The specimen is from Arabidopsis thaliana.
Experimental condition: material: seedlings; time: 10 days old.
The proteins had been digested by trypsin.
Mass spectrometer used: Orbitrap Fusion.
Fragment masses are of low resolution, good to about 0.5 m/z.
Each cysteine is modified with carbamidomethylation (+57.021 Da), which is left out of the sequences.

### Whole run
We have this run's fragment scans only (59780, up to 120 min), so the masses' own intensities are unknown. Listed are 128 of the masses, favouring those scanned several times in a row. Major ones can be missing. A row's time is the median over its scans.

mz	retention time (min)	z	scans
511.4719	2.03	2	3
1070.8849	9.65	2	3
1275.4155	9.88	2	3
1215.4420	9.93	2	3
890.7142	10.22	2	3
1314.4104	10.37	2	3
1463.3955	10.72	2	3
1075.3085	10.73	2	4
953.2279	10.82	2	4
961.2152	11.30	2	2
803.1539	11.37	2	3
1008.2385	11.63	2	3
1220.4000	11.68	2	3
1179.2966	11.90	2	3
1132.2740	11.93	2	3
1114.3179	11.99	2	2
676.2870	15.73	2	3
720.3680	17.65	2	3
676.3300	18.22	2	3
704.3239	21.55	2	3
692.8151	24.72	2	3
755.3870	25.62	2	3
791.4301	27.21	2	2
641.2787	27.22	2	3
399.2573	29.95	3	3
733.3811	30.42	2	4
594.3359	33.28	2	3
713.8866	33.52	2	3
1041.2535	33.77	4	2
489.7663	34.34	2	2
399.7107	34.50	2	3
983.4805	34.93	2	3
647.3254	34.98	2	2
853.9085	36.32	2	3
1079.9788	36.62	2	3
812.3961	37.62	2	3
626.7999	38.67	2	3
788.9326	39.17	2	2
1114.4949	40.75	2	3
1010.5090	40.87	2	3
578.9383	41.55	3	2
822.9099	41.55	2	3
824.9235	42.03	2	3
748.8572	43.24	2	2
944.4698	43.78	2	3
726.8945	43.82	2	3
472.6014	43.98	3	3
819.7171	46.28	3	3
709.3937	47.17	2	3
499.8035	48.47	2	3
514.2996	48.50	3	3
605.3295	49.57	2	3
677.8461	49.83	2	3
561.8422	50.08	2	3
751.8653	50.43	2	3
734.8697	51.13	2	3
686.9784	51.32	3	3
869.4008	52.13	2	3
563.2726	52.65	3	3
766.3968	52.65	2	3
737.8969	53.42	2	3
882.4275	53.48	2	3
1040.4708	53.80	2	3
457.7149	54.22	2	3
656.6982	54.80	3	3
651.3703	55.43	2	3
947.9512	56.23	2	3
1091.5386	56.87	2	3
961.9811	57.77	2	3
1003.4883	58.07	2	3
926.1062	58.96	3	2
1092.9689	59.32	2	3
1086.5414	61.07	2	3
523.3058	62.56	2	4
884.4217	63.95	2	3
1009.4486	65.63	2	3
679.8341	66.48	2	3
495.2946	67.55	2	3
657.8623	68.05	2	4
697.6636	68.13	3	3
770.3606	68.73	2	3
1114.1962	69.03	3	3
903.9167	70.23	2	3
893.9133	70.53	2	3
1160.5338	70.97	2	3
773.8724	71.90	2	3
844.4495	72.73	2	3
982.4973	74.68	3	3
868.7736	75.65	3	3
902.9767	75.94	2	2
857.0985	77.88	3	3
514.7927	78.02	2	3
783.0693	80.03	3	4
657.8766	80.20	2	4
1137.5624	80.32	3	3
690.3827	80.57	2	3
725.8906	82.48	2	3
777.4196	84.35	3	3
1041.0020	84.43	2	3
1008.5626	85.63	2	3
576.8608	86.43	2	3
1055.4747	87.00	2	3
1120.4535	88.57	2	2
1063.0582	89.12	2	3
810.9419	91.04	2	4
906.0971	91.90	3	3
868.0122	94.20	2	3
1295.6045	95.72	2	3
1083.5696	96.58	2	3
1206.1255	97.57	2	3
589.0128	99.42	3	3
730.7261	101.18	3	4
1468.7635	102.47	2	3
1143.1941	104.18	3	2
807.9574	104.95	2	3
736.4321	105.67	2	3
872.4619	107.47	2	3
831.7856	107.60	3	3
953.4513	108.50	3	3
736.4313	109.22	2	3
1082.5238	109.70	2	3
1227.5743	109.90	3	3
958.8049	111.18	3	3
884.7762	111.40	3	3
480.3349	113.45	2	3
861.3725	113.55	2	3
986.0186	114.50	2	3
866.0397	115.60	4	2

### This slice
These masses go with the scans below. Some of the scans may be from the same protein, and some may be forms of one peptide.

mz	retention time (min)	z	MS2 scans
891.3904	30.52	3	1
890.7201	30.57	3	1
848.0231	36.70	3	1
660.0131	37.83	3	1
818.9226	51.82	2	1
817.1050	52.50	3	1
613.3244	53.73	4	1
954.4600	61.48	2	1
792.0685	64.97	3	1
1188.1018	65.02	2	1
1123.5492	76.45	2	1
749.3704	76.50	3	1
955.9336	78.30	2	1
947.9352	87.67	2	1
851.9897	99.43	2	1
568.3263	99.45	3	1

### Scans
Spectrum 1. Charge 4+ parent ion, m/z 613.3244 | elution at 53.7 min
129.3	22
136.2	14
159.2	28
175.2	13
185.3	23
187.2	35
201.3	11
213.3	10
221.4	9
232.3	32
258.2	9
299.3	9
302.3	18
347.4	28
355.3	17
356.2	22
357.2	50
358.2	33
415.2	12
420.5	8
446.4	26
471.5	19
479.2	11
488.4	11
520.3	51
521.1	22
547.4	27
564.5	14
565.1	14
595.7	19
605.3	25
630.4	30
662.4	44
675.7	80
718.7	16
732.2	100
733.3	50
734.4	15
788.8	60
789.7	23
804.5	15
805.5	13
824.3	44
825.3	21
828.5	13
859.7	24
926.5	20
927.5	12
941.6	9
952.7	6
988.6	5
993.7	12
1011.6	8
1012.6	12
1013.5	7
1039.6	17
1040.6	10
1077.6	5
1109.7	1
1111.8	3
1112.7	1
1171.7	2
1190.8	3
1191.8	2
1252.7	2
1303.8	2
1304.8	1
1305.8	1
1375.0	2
What each peak is: 175.2: y1; 232.3: y2; 347.4: y3; 446.4: y4; 547.4: y5; 662.4: y6; 804.5: y8; 988.6: y10; 675.7: b13^2; 732.2: b14^2; 824.3: b16^2; 859.7: b17^2; 952.7: b19^2; 788.8: b15^2 or y23^3
Peptide call: SGKPIASICHGQLILAAADTVN[Deamidated]GR - high, 98%
Source protein: Protein DJ-1 homolog D (DJ1D, Q9M8R4)

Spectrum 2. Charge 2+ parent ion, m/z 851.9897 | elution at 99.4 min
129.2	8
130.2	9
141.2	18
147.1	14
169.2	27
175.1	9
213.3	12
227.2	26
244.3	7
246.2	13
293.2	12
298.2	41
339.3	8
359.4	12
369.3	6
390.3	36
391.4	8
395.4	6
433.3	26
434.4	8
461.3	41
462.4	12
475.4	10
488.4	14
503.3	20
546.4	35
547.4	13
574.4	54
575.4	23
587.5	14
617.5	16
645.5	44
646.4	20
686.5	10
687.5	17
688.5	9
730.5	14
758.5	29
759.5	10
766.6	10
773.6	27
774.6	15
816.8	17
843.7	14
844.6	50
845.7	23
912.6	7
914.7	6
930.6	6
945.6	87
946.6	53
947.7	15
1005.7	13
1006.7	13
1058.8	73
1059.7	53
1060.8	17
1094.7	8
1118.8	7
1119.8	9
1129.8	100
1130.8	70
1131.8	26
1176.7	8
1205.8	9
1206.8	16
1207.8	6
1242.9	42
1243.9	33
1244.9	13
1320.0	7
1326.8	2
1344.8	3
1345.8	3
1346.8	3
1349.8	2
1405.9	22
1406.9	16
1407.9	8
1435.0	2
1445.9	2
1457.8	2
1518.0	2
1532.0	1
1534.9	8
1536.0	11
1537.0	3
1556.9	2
What each peak is: 147.1: y1; 246.2: y2; 359.4: y3; 488.4: y4; 587.5: y5; 686.5: y6; 773.6: y7; 844.6: y8; 945.6: y9; 1058.8: y10; 1129.8: y11; 1242.9: y12; 1405.9: y13; 1534.9: y14; 816.8: y15^2; 169.2: b2; 298.2: b3; 461.3: b4; 574.4: b5; 645.5: b6; 758.5: b7; 930.6: b9; 1344.8: b13; 1457.8: b14; 1556.9: b15; 129.2: y1-H2O; 130.2: y1-NH3; 1518.0: y14-NH3; 912.6: b9-H2O; 1326.8: b13-H2O; 141.2: a2; 433.3: a4; 546.4: a5; 617.5: a6; 730.5: a7; 462.4: b4 iso1; 575.4: b5 iso1; 646.4: b6 iso1; 759.5: b7 iso1; 774.6: y7 iso1; 845.7: y8 iso1; 946.6: y9 iso1; 1059.7: y10 iso1; 1130.8: y11 iso1; 1243.9: y12 iso1; 1406.9: y13 iso1
Peptide call: APEYLALTASVVELVK - fairly high, 90%
Source protein: Protein DJ-1 homolog D (DJ1D, Q9M8R4)

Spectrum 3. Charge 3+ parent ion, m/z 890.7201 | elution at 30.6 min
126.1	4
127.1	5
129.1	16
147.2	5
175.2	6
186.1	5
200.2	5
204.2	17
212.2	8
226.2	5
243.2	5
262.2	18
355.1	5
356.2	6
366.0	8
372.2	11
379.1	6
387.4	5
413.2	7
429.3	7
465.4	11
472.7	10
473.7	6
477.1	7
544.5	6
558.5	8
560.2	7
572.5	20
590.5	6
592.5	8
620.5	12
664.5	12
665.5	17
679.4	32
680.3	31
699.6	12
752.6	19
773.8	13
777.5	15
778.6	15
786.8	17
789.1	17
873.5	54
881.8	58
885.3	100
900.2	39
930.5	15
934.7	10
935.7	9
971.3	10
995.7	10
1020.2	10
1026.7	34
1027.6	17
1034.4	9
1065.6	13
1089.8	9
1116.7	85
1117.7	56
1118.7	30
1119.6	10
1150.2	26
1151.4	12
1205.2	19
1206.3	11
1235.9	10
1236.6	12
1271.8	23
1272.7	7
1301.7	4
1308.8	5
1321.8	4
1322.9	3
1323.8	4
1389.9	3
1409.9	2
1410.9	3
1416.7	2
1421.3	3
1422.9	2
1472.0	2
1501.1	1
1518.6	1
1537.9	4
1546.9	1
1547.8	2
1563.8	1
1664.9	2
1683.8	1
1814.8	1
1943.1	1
What each peak is: 175.2: y1; 262.2: y2; 930.5: y7; 1683.8: y13; 1026.7: y17^2; 1150.2: y19^2; 1235.9: y21^2; 1271.8: y22^2; 200.2: b2; 129.1: b3^2; 372.2: b4; 620.5: b12^2; 934.7: b17^2; 1205.2: b21^2; 355.1: b4-NH3; 773.8: y12^2 or b14^2
Peptide call: KAGDSCPTAVHDFCGHQTYFESR - high, 99%
Source protein: Protein DJ-1 homolog D (DJ1D, Q9M8R4)

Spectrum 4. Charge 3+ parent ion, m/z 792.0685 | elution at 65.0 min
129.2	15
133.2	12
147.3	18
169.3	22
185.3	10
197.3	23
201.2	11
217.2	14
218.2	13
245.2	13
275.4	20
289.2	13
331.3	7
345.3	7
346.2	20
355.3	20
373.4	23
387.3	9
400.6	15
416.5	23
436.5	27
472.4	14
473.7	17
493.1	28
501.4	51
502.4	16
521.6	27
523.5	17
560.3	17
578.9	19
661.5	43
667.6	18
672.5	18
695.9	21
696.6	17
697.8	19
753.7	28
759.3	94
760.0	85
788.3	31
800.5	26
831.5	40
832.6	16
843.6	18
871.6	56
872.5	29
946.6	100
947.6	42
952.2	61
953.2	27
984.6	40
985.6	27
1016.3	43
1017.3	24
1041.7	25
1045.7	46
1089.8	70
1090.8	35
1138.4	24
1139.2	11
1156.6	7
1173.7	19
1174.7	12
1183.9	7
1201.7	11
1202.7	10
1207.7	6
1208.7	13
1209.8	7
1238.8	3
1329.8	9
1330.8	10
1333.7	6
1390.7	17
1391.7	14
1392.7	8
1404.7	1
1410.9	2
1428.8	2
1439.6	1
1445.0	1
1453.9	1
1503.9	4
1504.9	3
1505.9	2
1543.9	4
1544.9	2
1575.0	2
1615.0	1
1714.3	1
What each peak is: 147.3: y1; 275.4: y2; 501.4: y4; 661.5: y5; 331.3: y5^2; 831.5: y7; 416.5: y7^2; 946.6: y8; 473.7: y8^2; 1045.7: y9; 523.5: y9^2; 1173.7: y10; 1333.7: y11; 667.6: y11^2; 1390.7: y12; 695.9: y12^2; 1503.9: y13; 1575.0: y14; 788.3: y14^2; 952.2: y17^2; 1016.3: y18^2; 1089.8: y19^2; 1138.4: y20^2; 759.3: y20^3; 197.3: b2; 472.4: b4; 672.5: b6; 800.5: b7; 871.6: b8; 436.5: b8^2; 984.6: b9; 493.1: b9^2; 1041.7: b10; 521.6: b10^2; 1201.7: b11; 1329.8: b12; 1428.8: b13; 1543.9: b14; 1615.0: b15; 129.2: y1-H2O; 387.3: y3-NH3; 1156.6: y10-NH3; 1410.9: b13-H2O; 169.3: a2; 843.6: a8 or y15-NH3^2; 502.4: y4 iso1; 832.6: y7 iso1; 872.5: b8 iso1; 947.6: y8 iso1; 985.6: b9 iso1; 1174.7: y10 iso1; 1202.7: b11 iso1; 1391.7: y12 iso1; 1504.9: y13 iso1; 1544.9: b14 iso1
Peptide call: VPFQSLQALGCQVDAVCPEKK - high, 99%
Source protein: Protein DJ-1 homolog D (DJ1D, Q9M8R4)

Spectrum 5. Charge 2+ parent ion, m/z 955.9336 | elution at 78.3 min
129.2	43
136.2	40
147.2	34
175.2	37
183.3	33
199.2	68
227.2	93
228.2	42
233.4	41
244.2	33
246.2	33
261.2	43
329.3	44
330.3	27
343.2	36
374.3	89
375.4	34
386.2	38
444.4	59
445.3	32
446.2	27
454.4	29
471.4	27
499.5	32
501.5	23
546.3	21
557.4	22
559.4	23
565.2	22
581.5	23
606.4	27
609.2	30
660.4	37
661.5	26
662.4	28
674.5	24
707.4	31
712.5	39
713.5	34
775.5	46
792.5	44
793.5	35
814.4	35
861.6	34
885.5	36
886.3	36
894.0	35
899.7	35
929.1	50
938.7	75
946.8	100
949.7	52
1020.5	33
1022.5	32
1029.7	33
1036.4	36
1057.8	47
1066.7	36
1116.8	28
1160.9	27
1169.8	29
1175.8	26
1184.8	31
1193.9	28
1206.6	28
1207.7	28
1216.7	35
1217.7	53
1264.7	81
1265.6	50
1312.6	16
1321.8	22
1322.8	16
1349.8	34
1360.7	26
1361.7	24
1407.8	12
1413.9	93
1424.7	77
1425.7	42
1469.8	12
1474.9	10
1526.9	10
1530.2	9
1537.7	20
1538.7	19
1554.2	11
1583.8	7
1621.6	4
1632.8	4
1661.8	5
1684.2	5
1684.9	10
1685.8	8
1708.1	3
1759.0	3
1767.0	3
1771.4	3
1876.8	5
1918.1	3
What each peak is: 147.2: y1; 246.2: y2; 1207.7: y9; 1264.7: y10; 1424.7: y11; 1537.7: y12; 1684.9: y13; 899.7: y14^2; 227.2: b2; 374.3: b3; 129.2: y1-H2O; 199.2: a2; 946.8: parent-H2O^2; 136.2: Y immonium; 1265.6: y10 iso1; 1425.7: y11 iso1; 1538.7: y12 iso1; 1685.8: y13 iso1
Peptide call: ILFLCGDYM[Oxidation]EDYEVK - high, 99%
Source protein: Protein DJ-1 homolog D (DJ1D, Q9M8R4)

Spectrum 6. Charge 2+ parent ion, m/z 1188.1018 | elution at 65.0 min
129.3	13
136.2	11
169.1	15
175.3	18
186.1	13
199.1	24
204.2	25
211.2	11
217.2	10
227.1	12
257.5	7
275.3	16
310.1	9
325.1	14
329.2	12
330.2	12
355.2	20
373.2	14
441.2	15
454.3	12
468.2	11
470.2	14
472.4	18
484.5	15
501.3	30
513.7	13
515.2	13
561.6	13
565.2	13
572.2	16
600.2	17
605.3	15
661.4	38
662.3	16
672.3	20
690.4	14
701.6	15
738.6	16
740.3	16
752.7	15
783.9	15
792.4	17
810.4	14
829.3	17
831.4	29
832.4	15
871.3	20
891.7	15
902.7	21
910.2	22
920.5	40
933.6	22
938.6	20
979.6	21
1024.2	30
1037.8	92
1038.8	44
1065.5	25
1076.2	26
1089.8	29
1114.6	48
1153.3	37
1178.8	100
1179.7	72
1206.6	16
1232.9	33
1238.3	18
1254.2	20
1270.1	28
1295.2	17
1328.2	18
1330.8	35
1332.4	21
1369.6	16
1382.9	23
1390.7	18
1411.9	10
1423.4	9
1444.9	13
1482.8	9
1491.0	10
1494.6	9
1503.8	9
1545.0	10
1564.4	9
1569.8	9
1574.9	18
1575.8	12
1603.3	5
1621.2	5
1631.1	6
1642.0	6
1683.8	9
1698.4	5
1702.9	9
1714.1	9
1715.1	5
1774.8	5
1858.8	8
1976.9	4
What each peak is: 275.3: y2; 501.3: y4; 661.4: y5; 831.4: y7; 1390.7: y12; 1503.8: y13; 1574.9: y14; 1702.9: y15; 1089.8: y19^2; 472.4: b4; 672.3: b6; 871.3: b8; 1114.6: b20^2; 454.3: b4-H2O; 169.1: a2; 1178.8: parent-H2O^2; 662.3: y5 iso1; 832.4: y7 iso1; 1575.8: y14 iso1
Peptide call: VPFQSLQALGCQVDAVCPEKK via the M+1 peak - high, 99%
Source protein: Protein DJ-1 homolog D (DJ1D, Q9M8R4)

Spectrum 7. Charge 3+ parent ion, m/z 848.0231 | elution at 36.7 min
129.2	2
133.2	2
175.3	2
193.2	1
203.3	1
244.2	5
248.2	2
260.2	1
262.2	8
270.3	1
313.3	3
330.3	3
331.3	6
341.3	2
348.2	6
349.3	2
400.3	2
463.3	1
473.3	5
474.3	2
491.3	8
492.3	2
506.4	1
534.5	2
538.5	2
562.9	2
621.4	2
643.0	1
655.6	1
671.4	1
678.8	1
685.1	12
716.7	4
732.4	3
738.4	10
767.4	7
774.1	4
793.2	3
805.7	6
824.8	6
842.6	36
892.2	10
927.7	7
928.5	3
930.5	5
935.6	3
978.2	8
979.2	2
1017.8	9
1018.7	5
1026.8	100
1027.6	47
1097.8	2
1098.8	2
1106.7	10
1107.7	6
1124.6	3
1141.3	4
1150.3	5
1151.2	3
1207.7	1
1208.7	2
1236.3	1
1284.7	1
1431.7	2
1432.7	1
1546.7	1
Relative to scan 3, the neutral mass is about 128.09 Da lighter. Recurring here: scan 3's y1, y2, y7, y17^2 and y19^2.
What each peak is: 175.3: y1; 262.2: y2; 930.5: y7; 1124.6: y9; 1431.7: y11; 716.7: y11^2; 1546.7: y12; 774.1: y12^2; 842.6: y13^2; 892.2: y14^2; 927.7: y15^2; 978.2: y16^2; 1026.8: y17^2; 685.1: y17^3; 1106.7: y18^2; 1150.3: y19^2; 129.2: b2; 331.3: b4; 491.3: b5; 1017.8: y17-H2O^2; 313.3: b4-H2O; 473.3: b5-H2O; 738.4: b14^2 or y18^3; 474.3: b5-H2O iso1; 492.3: b5 iso1; 1432.7: y11 iso1
Peptide call: AGDSCPTAVHDFCGHQTYFESR - high, 99%
Source protein: Protein DJ-1 homolog D (DJ1D, Q9M8R4)

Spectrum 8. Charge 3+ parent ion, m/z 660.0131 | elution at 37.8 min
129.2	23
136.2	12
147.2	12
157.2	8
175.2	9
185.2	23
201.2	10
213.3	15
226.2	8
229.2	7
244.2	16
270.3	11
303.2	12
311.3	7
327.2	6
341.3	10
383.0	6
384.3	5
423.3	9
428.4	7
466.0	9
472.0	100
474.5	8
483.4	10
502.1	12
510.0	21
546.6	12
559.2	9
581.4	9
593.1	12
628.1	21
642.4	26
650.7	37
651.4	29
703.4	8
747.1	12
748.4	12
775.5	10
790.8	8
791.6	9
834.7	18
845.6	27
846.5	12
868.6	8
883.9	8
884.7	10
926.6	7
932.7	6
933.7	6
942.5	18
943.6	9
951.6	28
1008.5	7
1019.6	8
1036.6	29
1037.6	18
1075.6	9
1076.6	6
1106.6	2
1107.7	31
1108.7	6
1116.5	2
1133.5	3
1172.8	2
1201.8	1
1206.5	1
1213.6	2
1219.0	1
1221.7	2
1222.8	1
What each peak is: 175.2: y1; 229.2: y4^2; 423.3: y8^2; 942.5: y9; 472.0: y9^2; 834.7: y16^2; 883.9: y17^2; 932.7: y18^2; 311.3: b3; 651.4: b6; 483.4: b9^2; 1036.6: b10; 1133.5: b11; 157.2: y1-H2O; 474.5: b9-H2O^2; 1019.6: b10-NH3; 510.0: b10-H2O^2; 1116.5: b11-NH3; 1213.6: b12-NH3; 845.6: y8 or b17^2; 943.6: y9 iso1; 1037.6: b10 iso1
Peptide call: NPVSRPQVSAPPGFSAPNR - high, 99%
Source protein: Uncharacterized protein At5g60170 (At5g60170, Q0WQI8)

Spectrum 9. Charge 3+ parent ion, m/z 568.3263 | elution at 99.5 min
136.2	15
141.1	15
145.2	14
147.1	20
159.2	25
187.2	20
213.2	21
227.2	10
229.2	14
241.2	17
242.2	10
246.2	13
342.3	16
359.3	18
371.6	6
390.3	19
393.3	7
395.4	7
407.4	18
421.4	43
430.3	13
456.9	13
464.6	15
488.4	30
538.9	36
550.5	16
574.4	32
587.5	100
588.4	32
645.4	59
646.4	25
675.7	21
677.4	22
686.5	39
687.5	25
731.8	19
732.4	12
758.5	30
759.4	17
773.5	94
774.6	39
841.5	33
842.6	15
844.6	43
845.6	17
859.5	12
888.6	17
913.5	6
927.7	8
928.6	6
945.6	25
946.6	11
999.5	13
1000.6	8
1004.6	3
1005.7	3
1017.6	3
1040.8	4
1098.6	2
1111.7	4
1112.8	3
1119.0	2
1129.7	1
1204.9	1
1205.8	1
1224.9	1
The same neutral mass as scan 2, at another charge and at about the same time. Recurring here: that scan's y3, y4, y5, y6, y7, y8, y9 and y11.
What each peak is: 147.1: y1; 246.2: y2; 359.3: y3; 488.4: y4; 587.5: y5; 686.5: y6; 773.5: y7; 844.6: y8; 945.6: y9; 1129.7: y11; 574.4: b5; 645.4: b6; 758.5: b7; 859.5: b8; 430.3: b8^2; 1017.6: b10; 229.2: y2-NH3; 342.3: y3-NH3; 927.7: y9-H2O; 464.6: y9-H2O^2; 1040.8: y10-H2O; 1111.7: y11-H2O; 841.5: b8-H2O; 421.4: b8-H2O^2; 456.9: b9-H2O^2; 999.5: b10-H2O; 1098.6: b11-H2O; 141.1: a2; 136.2: Y immonium; 588.4: y5 iso1; 646.4: b6 iso1; 759.4: b7 iso1; 774.6: y7 iso1; 842.6: b8-H2O iso1; 845.6: y8 iso1; 946.6: y9 iso1; 1000.6: b10-H2O iso1; 1112.8: y11-H2O iso1
Peptide call: APEYLALTASVVELVK - high, 99%
Source protein: Protein DJ-1 homolog D (DJ1D, Q9M8R4)

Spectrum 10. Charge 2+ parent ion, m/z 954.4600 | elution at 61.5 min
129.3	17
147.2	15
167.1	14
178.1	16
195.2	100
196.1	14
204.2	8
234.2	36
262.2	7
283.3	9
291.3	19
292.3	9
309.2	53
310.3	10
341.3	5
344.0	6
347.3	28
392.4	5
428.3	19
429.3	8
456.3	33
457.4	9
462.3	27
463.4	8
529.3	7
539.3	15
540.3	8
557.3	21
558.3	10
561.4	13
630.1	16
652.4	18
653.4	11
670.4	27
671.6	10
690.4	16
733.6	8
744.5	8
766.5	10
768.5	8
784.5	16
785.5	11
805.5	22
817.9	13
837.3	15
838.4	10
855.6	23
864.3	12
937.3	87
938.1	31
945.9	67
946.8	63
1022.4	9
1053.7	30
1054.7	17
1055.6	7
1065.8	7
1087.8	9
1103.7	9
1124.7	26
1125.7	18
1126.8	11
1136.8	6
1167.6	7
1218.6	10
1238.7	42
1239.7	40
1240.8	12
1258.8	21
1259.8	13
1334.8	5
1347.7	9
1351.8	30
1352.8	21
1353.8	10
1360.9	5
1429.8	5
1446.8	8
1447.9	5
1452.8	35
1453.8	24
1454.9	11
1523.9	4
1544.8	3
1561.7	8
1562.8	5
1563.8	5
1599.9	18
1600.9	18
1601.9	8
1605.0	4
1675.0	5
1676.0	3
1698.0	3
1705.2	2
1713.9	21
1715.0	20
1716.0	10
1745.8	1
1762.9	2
What each peak is: 147.2: y1; 234.2: y2; 347.3: y3; 462.3: y4; 561.4: y5; 690.4: y6; 805.5: y7; 1053.7: y9; 1124.7: y10; 1238.7: y11; 1351.8: y12; 1452.8: y13; 1599.9: y14; 1713.9: y15; 195.2: b2; 309.2: b3; 456.3: b4; 557.3: b5; 670.4: b6; 784.5: b7; 855.6: b8; 1103.7: b10; 1218.6: b11; 1347.7: b12; 1446.8: b13; 1561.7: b14; 1675.0: b15; 129.3: y1-H2O; 1334.8: y12-NH3; 291.3: b3-H2O; 539.3: b5-H2O; 652.4: b6-H2O; 766.5: b7-H2O; 1429.8: b13-NH3; 1544.8: b14-NH3; 167.1: a2; 428.3: a4; 529.3: a5; 945.9: parent-H2O^2; 457.4: b4 iso1; 463.4: y4 iso1; 558.3: b5 iso1; 671.6: b6 iso1; 1054.7: y9 iso1; 1125.7: y10 iso1; 1239.7: y11 iso1; 1352.8: y12 iso1; 1447.9: b13 iso1; 1453.8: y13 iso1; 1562.8: b14 iso1; 1600.9: y14 iso1; 1676.0: b15 iso1; 1715.0: y15 iso1
Peptide call: GHNFTLNATFDEVDLSK - high, 99%
Source protein: Protein DJ-1 homolog D (DJ1D, Q9M8R4)

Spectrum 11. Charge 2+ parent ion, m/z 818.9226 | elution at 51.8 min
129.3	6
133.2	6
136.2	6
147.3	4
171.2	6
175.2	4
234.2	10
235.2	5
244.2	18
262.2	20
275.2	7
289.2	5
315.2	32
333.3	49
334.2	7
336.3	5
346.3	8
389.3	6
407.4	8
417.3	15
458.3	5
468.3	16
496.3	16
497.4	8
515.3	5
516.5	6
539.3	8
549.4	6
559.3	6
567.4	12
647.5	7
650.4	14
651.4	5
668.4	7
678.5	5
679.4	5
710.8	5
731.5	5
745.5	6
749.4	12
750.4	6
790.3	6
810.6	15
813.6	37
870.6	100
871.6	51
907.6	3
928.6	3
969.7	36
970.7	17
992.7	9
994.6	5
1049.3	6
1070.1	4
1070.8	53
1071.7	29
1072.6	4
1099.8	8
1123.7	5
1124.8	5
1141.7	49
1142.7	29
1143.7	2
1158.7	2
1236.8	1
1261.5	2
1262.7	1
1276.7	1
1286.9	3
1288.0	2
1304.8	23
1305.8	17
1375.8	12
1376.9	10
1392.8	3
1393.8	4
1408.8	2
What each peak is: 147.3: y1; 275.2: y3; 346.3: y4; 417.3: y5; 516.5: y6; 813.6: y9; 407.4: y9^2; 870.6: y10; 969.7: y11; 1070.8: y12; 1141.7: y13; 1304.8: y14; 1375.8: y15; 262.2: b2; 333.3: b3; 496.3: b4; 567.4: b5; 668.4: b6; 129.3: y1-H2O; 1123.7: y13-H2O; 1286.9: y14-H2O; 244.2: b2-H2O; 315.2: b3-H2O; 549.4: b5-H2O; 650.4: b6-H2O; 749.4: b7-H2O; 133.2: a1; 234.2: a2; 468.3: a4; 539.3: a5; 136.2: Y immonium; 871.6: y10 iso1; 970.7: y11 iso1; 1071.7: y12 iso1; 1142.7: y13 iso1; 1288.0: y14-H2O iso1; 1305.8: y14 iso1; 1376.9: y15 iso1
Peptide call: CTAYATVGPSLVAAGAK - high, 99%
Source protein: Protein DJ-1 homolog D (DJ1D, Q9M8R4)

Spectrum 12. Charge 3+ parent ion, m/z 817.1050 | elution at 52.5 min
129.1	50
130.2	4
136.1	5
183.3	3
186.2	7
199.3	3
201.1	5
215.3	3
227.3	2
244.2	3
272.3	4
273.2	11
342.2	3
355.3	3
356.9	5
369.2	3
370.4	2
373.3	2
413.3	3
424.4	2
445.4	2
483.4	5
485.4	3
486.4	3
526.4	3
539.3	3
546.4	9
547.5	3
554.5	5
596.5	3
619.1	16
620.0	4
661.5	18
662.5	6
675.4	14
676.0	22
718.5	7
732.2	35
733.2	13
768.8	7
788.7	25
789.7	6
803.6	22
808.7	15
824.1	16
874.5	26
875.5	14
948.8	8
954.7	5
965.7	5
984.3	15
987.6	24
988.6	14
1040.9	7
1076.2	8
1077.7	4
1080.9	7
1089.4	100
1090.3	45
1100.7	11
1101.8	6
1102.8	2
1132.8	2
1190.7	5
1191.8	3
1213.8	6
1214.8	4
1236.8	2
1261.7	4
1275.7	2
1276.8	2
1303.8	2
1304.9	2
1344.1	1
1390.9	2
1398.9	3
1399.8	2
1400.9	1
Relative to scan 1, this peptide measures about 0.98 Da lighter. Recurring here: that scan's b13^2, b14^2 and b16^2.
What each peak is: 445.4: y4; 546.4: y5; 661.5: y6; 803.6: y8; 874.5: y9; 987.6: y10; 1100.7: y11; 1213.8: y12; 1398.9: y14; 948.8: y18^2; 984.3: y19^2; 1040.9: y20^2; 1089.4: y21^2; 273.2: b3; 483.4: b5; 554.5: b6; 1236.8: b12; 619.1: b12^2; 675.4: b13^2; 732.2: b14^2; 788.7: b15^2; 824.1: b16^2; 215.3: y2-NH3; 547.5: y5 iso1; 875.5: y9 iso1; 988.6: y10 iso1; 1101.8: y11 iso1; 1214.8: y12 iso1; 1399.8: y14 iso1
Peptide call: SGKPIASICHGQLILAAADTVNGR - high, 99%
Source protein: Protein DJ-1 homolog D (DJ1D, Q9M8R4)

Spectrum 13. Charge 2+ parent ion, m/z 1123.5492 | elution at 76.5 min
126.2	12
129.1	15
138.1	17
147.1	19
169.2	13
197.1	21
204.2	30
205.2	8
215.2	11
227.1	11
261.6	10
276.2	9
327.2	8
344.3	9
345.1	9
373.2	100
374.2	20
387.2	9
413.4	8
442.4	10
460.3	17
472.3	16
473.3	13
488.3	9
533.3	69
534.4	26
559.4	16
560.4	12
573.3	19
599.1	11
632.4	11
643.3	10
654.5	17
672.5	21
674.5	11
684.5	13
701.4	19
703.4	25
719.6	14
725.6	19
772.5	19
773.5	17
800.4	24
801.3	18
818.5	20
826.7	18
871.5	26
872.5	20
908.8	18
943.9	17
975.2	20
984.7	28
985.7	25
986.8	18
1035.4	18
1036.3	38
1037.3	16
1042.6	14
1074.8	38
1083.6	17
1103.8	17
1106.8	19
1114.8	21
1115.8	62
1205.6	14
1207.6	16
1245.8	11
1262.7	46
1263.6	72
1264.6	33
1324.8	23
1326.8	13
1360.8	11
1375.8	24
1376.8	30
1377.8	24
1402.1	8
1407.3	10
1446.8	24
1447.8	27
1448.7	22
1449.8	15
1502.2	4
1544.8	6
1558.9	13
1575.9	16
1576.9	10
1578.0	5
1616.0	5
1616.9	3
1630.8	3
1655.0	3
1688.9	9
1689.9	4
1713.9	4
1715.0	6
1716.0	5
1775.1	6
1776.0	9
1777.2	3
Against scan 4, this peptide measures about 128.10 Da lighter. The peaks in common include scan 4's b2, b4, b6, b7, b8, b9 and y1. Moved by the same mass: that scan's y4 to 373.2 (y3 here), y5 to 533.3 (y4 here), y7 to 703.4 (y6 here), y8 to 818.5 (y7 here), y11 to 1205.6 (y10 here).
What each peak is: 147.1: y1; 276.2: y2; 373.2: y3; 533.3: y4; 632.4: y5; 703.4: y6; 818.5: y7; 1205.6: y10; 1262.7: y11; 1375.8: y12; 1446.8: y13; 197.1: b2; 344.3: b3; 472.3: b4; 559.4: b5; 672.5: b6; 800.4: b7; 871.5: b8; 984.7: b9; 1713.9: b16; 129.1: y1-H2O; 654.5: b6-H2O; 169.2: a2; 772.5: a7; 1114.8: parent-H2O^2; 374.2: y3 iso1; 534.4: y4 iso1; 1447.8: y13 iso1
Peptide call: VPFQSLQALGCQVDAVCPEK - high, 99%
Source protein: Protein DJ-1 homolog D (DJ1D, Q9M8R4)

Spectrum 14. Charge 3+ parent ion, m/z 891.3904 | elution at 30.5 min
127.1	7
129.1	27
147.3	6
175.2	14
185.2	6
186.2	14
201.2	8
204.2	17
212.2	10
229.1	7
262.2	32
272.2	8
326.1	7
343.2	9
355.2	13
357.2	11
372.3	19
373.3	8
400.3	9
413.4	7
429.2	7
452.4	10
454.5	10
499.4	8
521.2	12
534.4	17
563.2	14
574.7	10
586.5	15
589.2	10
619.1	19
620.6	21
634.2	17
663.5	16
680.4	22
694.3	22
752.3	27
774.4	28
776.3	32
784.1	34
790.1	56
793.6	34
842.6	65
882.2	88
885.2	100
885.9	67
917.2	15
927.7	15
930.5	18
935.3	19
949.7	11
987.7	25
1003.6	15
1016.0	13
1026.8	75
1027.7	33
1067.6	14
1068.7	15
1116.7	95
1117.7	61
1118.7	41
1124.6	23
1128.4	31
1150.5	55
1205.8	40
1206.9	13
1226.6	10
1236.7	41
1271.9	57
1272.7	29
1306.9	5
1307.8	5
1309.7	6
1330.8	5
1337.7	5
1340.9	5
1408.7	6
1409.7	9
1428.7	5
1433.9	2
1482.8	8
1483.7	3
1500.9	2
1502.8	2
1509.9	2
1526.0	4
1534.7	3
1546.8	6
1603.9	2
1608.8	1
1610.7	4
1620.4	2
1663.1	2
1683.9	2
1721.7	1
What each peak is: 175.2: y1; 262.2: y2; 930.5: y7; 1067.6: y8; 534.4: y8^2; 1683.9: y13; 842.6: y13^2; 927.7: y15^2; 1026.8: y17^2; 1271.9: y22^2; 129.1: b3^2; 372.3: b4; 987.7: b10; 620.6: b12^2; 1603.9: b15; 935.3: b17^2; 521.2: y4-NH3; 355.2: b4-NH3; 793.6: b15-H2O^2; 563.2: b11^2 or y9^2; 619.1: y15^3 or b6; 1124.6: y9 or b11; 885.2: parent-H2O^3
Peptide call: KAGDSCPTAVHDFCGHQTYFESR via the M+2 peak - high, 98%
Source protein: Protein DJ-1 homolog D (DJ1D, Q9M8R4)

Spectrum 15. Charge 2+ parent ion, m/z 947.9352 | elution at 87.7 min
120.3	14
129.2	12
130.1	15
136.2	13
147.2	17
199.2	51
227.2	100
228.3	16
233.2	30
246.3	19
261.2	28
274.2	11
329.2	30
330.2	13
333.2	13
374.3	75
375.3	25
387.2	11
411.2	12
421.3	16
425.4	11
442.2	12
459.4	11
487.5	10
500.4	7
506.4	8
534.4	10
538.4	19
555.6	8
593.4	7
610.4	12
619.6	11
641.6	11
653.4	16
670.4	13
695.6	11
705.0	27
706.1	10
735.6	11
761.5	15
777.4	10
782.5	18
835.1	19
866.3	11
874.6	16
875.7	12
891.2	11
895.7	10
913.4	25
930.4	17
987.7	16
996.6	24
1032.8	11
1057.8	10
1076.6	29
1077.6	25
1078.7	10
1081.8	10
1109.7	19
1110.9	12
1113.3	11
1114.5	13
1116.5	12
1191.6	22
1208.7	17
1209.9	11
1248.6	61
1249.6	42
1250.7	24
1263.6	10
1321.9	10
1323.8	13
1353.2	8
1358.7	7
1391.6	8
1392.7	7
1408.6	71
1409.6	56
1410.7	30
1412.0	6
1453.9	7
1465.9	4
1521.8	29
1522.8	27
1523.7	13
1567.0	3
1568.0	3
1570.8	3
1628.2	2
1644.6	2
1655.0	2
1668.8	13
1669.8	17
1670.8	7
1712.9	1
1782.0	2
Against scan 5, the neutral mass is about 16.00 Da lighter. Shared peaks include scan 5's b2, b3, y1 and y2. Shifted by that mass: scan 5's y9 to 1191.6, y10 to 1248.6, y11 to 1408.6, y12 to 1521.8, y13 to 1668.8.
What each peak is: 147.2: y1; 246.3: y2; 375.3: y3; 538.4: y4; 653.4: y5; 782.5: y6; 913.4: y7; 1076.6: y8; 1191.6: y9; 1248.6: y10; 1408.6: y11; 705.0: y11^2; 1521.8: y12; 761.5: y12^2; 1668.8: y13; 835.1: y13^2; 1782.0: y14; 227.2: b2; 374.3: b3; 487.5: b4; 129.2: y1-H2O; 130.1: y1-NH3; 1391.6: y11-NH3; 199.2: a2; 459.4: a4; 120.3: F immonium; 136.2: Y immonium; 1077.6: y8 iso1; 1249.6: y10 iso1; 1392.7: y11-NH3 iso1; 1409.6: y11 iso1; 1522.8: y12 iso1; 1669.8: y13 iso1
Peptide call: ILFLCGDYMEDYEVK - high, 99%
Source protein: Protein DJ-1 homolog D (DJ1D, Q9M8R4)

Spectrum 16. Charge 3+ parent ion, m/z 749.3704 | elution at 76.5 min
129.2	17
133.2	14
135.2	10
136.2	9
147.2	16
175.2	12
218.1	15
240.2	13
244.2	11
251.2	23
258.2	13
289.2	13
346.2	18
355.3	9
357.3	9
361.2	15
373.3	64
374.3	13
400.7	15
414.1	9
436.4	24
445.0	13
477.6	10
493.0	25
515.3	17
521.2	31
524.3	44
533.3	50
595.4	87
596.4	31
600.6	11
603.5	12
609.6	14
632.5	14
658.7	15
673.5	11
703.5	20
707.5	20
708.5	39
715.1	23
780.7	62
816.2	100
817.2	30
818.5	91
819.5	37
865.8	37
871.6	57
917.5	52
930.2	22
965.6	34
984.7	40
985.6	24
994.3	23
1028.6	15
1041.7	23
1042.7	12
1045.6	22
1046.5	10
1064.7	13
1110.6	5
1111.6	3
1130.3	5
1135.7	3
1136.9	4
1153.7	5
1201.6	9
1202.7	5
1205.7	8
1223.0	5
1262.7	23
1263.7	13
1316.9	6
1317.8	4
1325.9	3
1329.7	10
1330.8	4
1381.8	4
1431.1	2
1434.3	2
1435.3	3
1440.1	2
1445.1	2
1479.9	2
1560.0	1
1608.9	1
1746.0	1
The same neutral mass as scan 13, at another charge and at about the same time. Recurring here: that scan's y1, y3, y4, y5, y6, y7, y10 and y11.
What each peak is: 147.2: y1; 373.3: y3; 533.3: y4; 632.5: y5; 703.5: y6; 818.5: y7; 917.5: y8; 1045.6: y9; 1205.7: y10; 603.5: y10^2; 1262.7: y11; 871.6: b8; 436.4: b8^2; 984.7: b9; 493.0: b9^2; 521.2: b10^2; 1201.6: b11; 1329.7: b12; 129.2: y1-H2O; 258.2: y2-H2O; 355.3: y3-H2O; 515.3: y4-H2O; 1028.6: y9-NH3; 715.1: b13^2 or y13-H2O^2; 1041.7: b10 or b19-H2O^2; 374.3: y3 iso1; 819.5: y7 iso1; 985.6: b9 iso1; 1046.5: y9 iso1; 1202.7: b11 iso1; 1263.7: y11 iso1; 1330.8: b12 iso1
Peptide call: VPFQSLQALGCQVDAVCPEK - high, 99%
Source protein: Protein DJ-1 homolog D (DJ1D, Q9M8R4)

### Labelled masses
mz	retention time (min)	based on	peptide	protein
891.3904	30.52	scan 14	KAGDSCPTAVHDFCGHQTYFESR via the M+2 peak	DJ1D
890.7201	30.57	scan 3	KAGDSCPTAVHDFCGHQTYFESR	DJ1D
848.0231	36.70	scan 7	AGDSCPTAVHDFCGHQTYFESR	DJ1D
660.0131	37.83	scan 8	NPVSRPQVSAPPGFSAPNR	Uncharacterized protein At5g60170 (Q0WQI8)
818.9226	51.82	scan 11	CTAYATVGPSLVAAGAK	DJ1D
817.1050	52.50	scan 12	SGKPIASICHGQLILAAADTVNGR	DJ1D
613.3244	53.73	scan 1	SGKPIASICHGQLILAAADTVN[Deamidated]GR	DJ1D
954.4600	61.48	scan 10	GHNFTLNATFDEVDLSK	DJ1D
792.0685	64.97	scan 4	VPFQSLQALGCQVDAVCPEKK	DJ1D
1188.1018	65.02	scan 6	VPFQSLQALGCQVDAVCPEKK via the M+1 peak	DJ1D
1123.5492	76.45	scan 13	VPFQSLQALGCQVDAVCPEK	DJ1D
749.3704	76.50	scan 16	VPFQSLQALGCQVDAVCPEK	DJ1D
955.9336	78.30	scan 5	ILFLCGDYM[Oxidation]EDYEVK	DJ1D
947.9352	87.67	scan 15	ILFLCGDYMEDYEVK	DJ1D
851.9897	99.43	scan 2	APEYLALTASVVELVK	DJ1D
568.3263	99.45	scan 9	APEYLALTASVVELVK	DJ1D

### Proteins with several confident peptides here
- Scans 1, 2, 3, 4, 5, 6, 7, 9, 10, 11, 12, 13, 14, 15 and 16: 9 peptides of Protein DJ-1 homolog D (DJ1D, Q9M8R4). These scans cover residues 42-81, 92-107, 112-135, 137-153 and 200-235 of its 388 residues.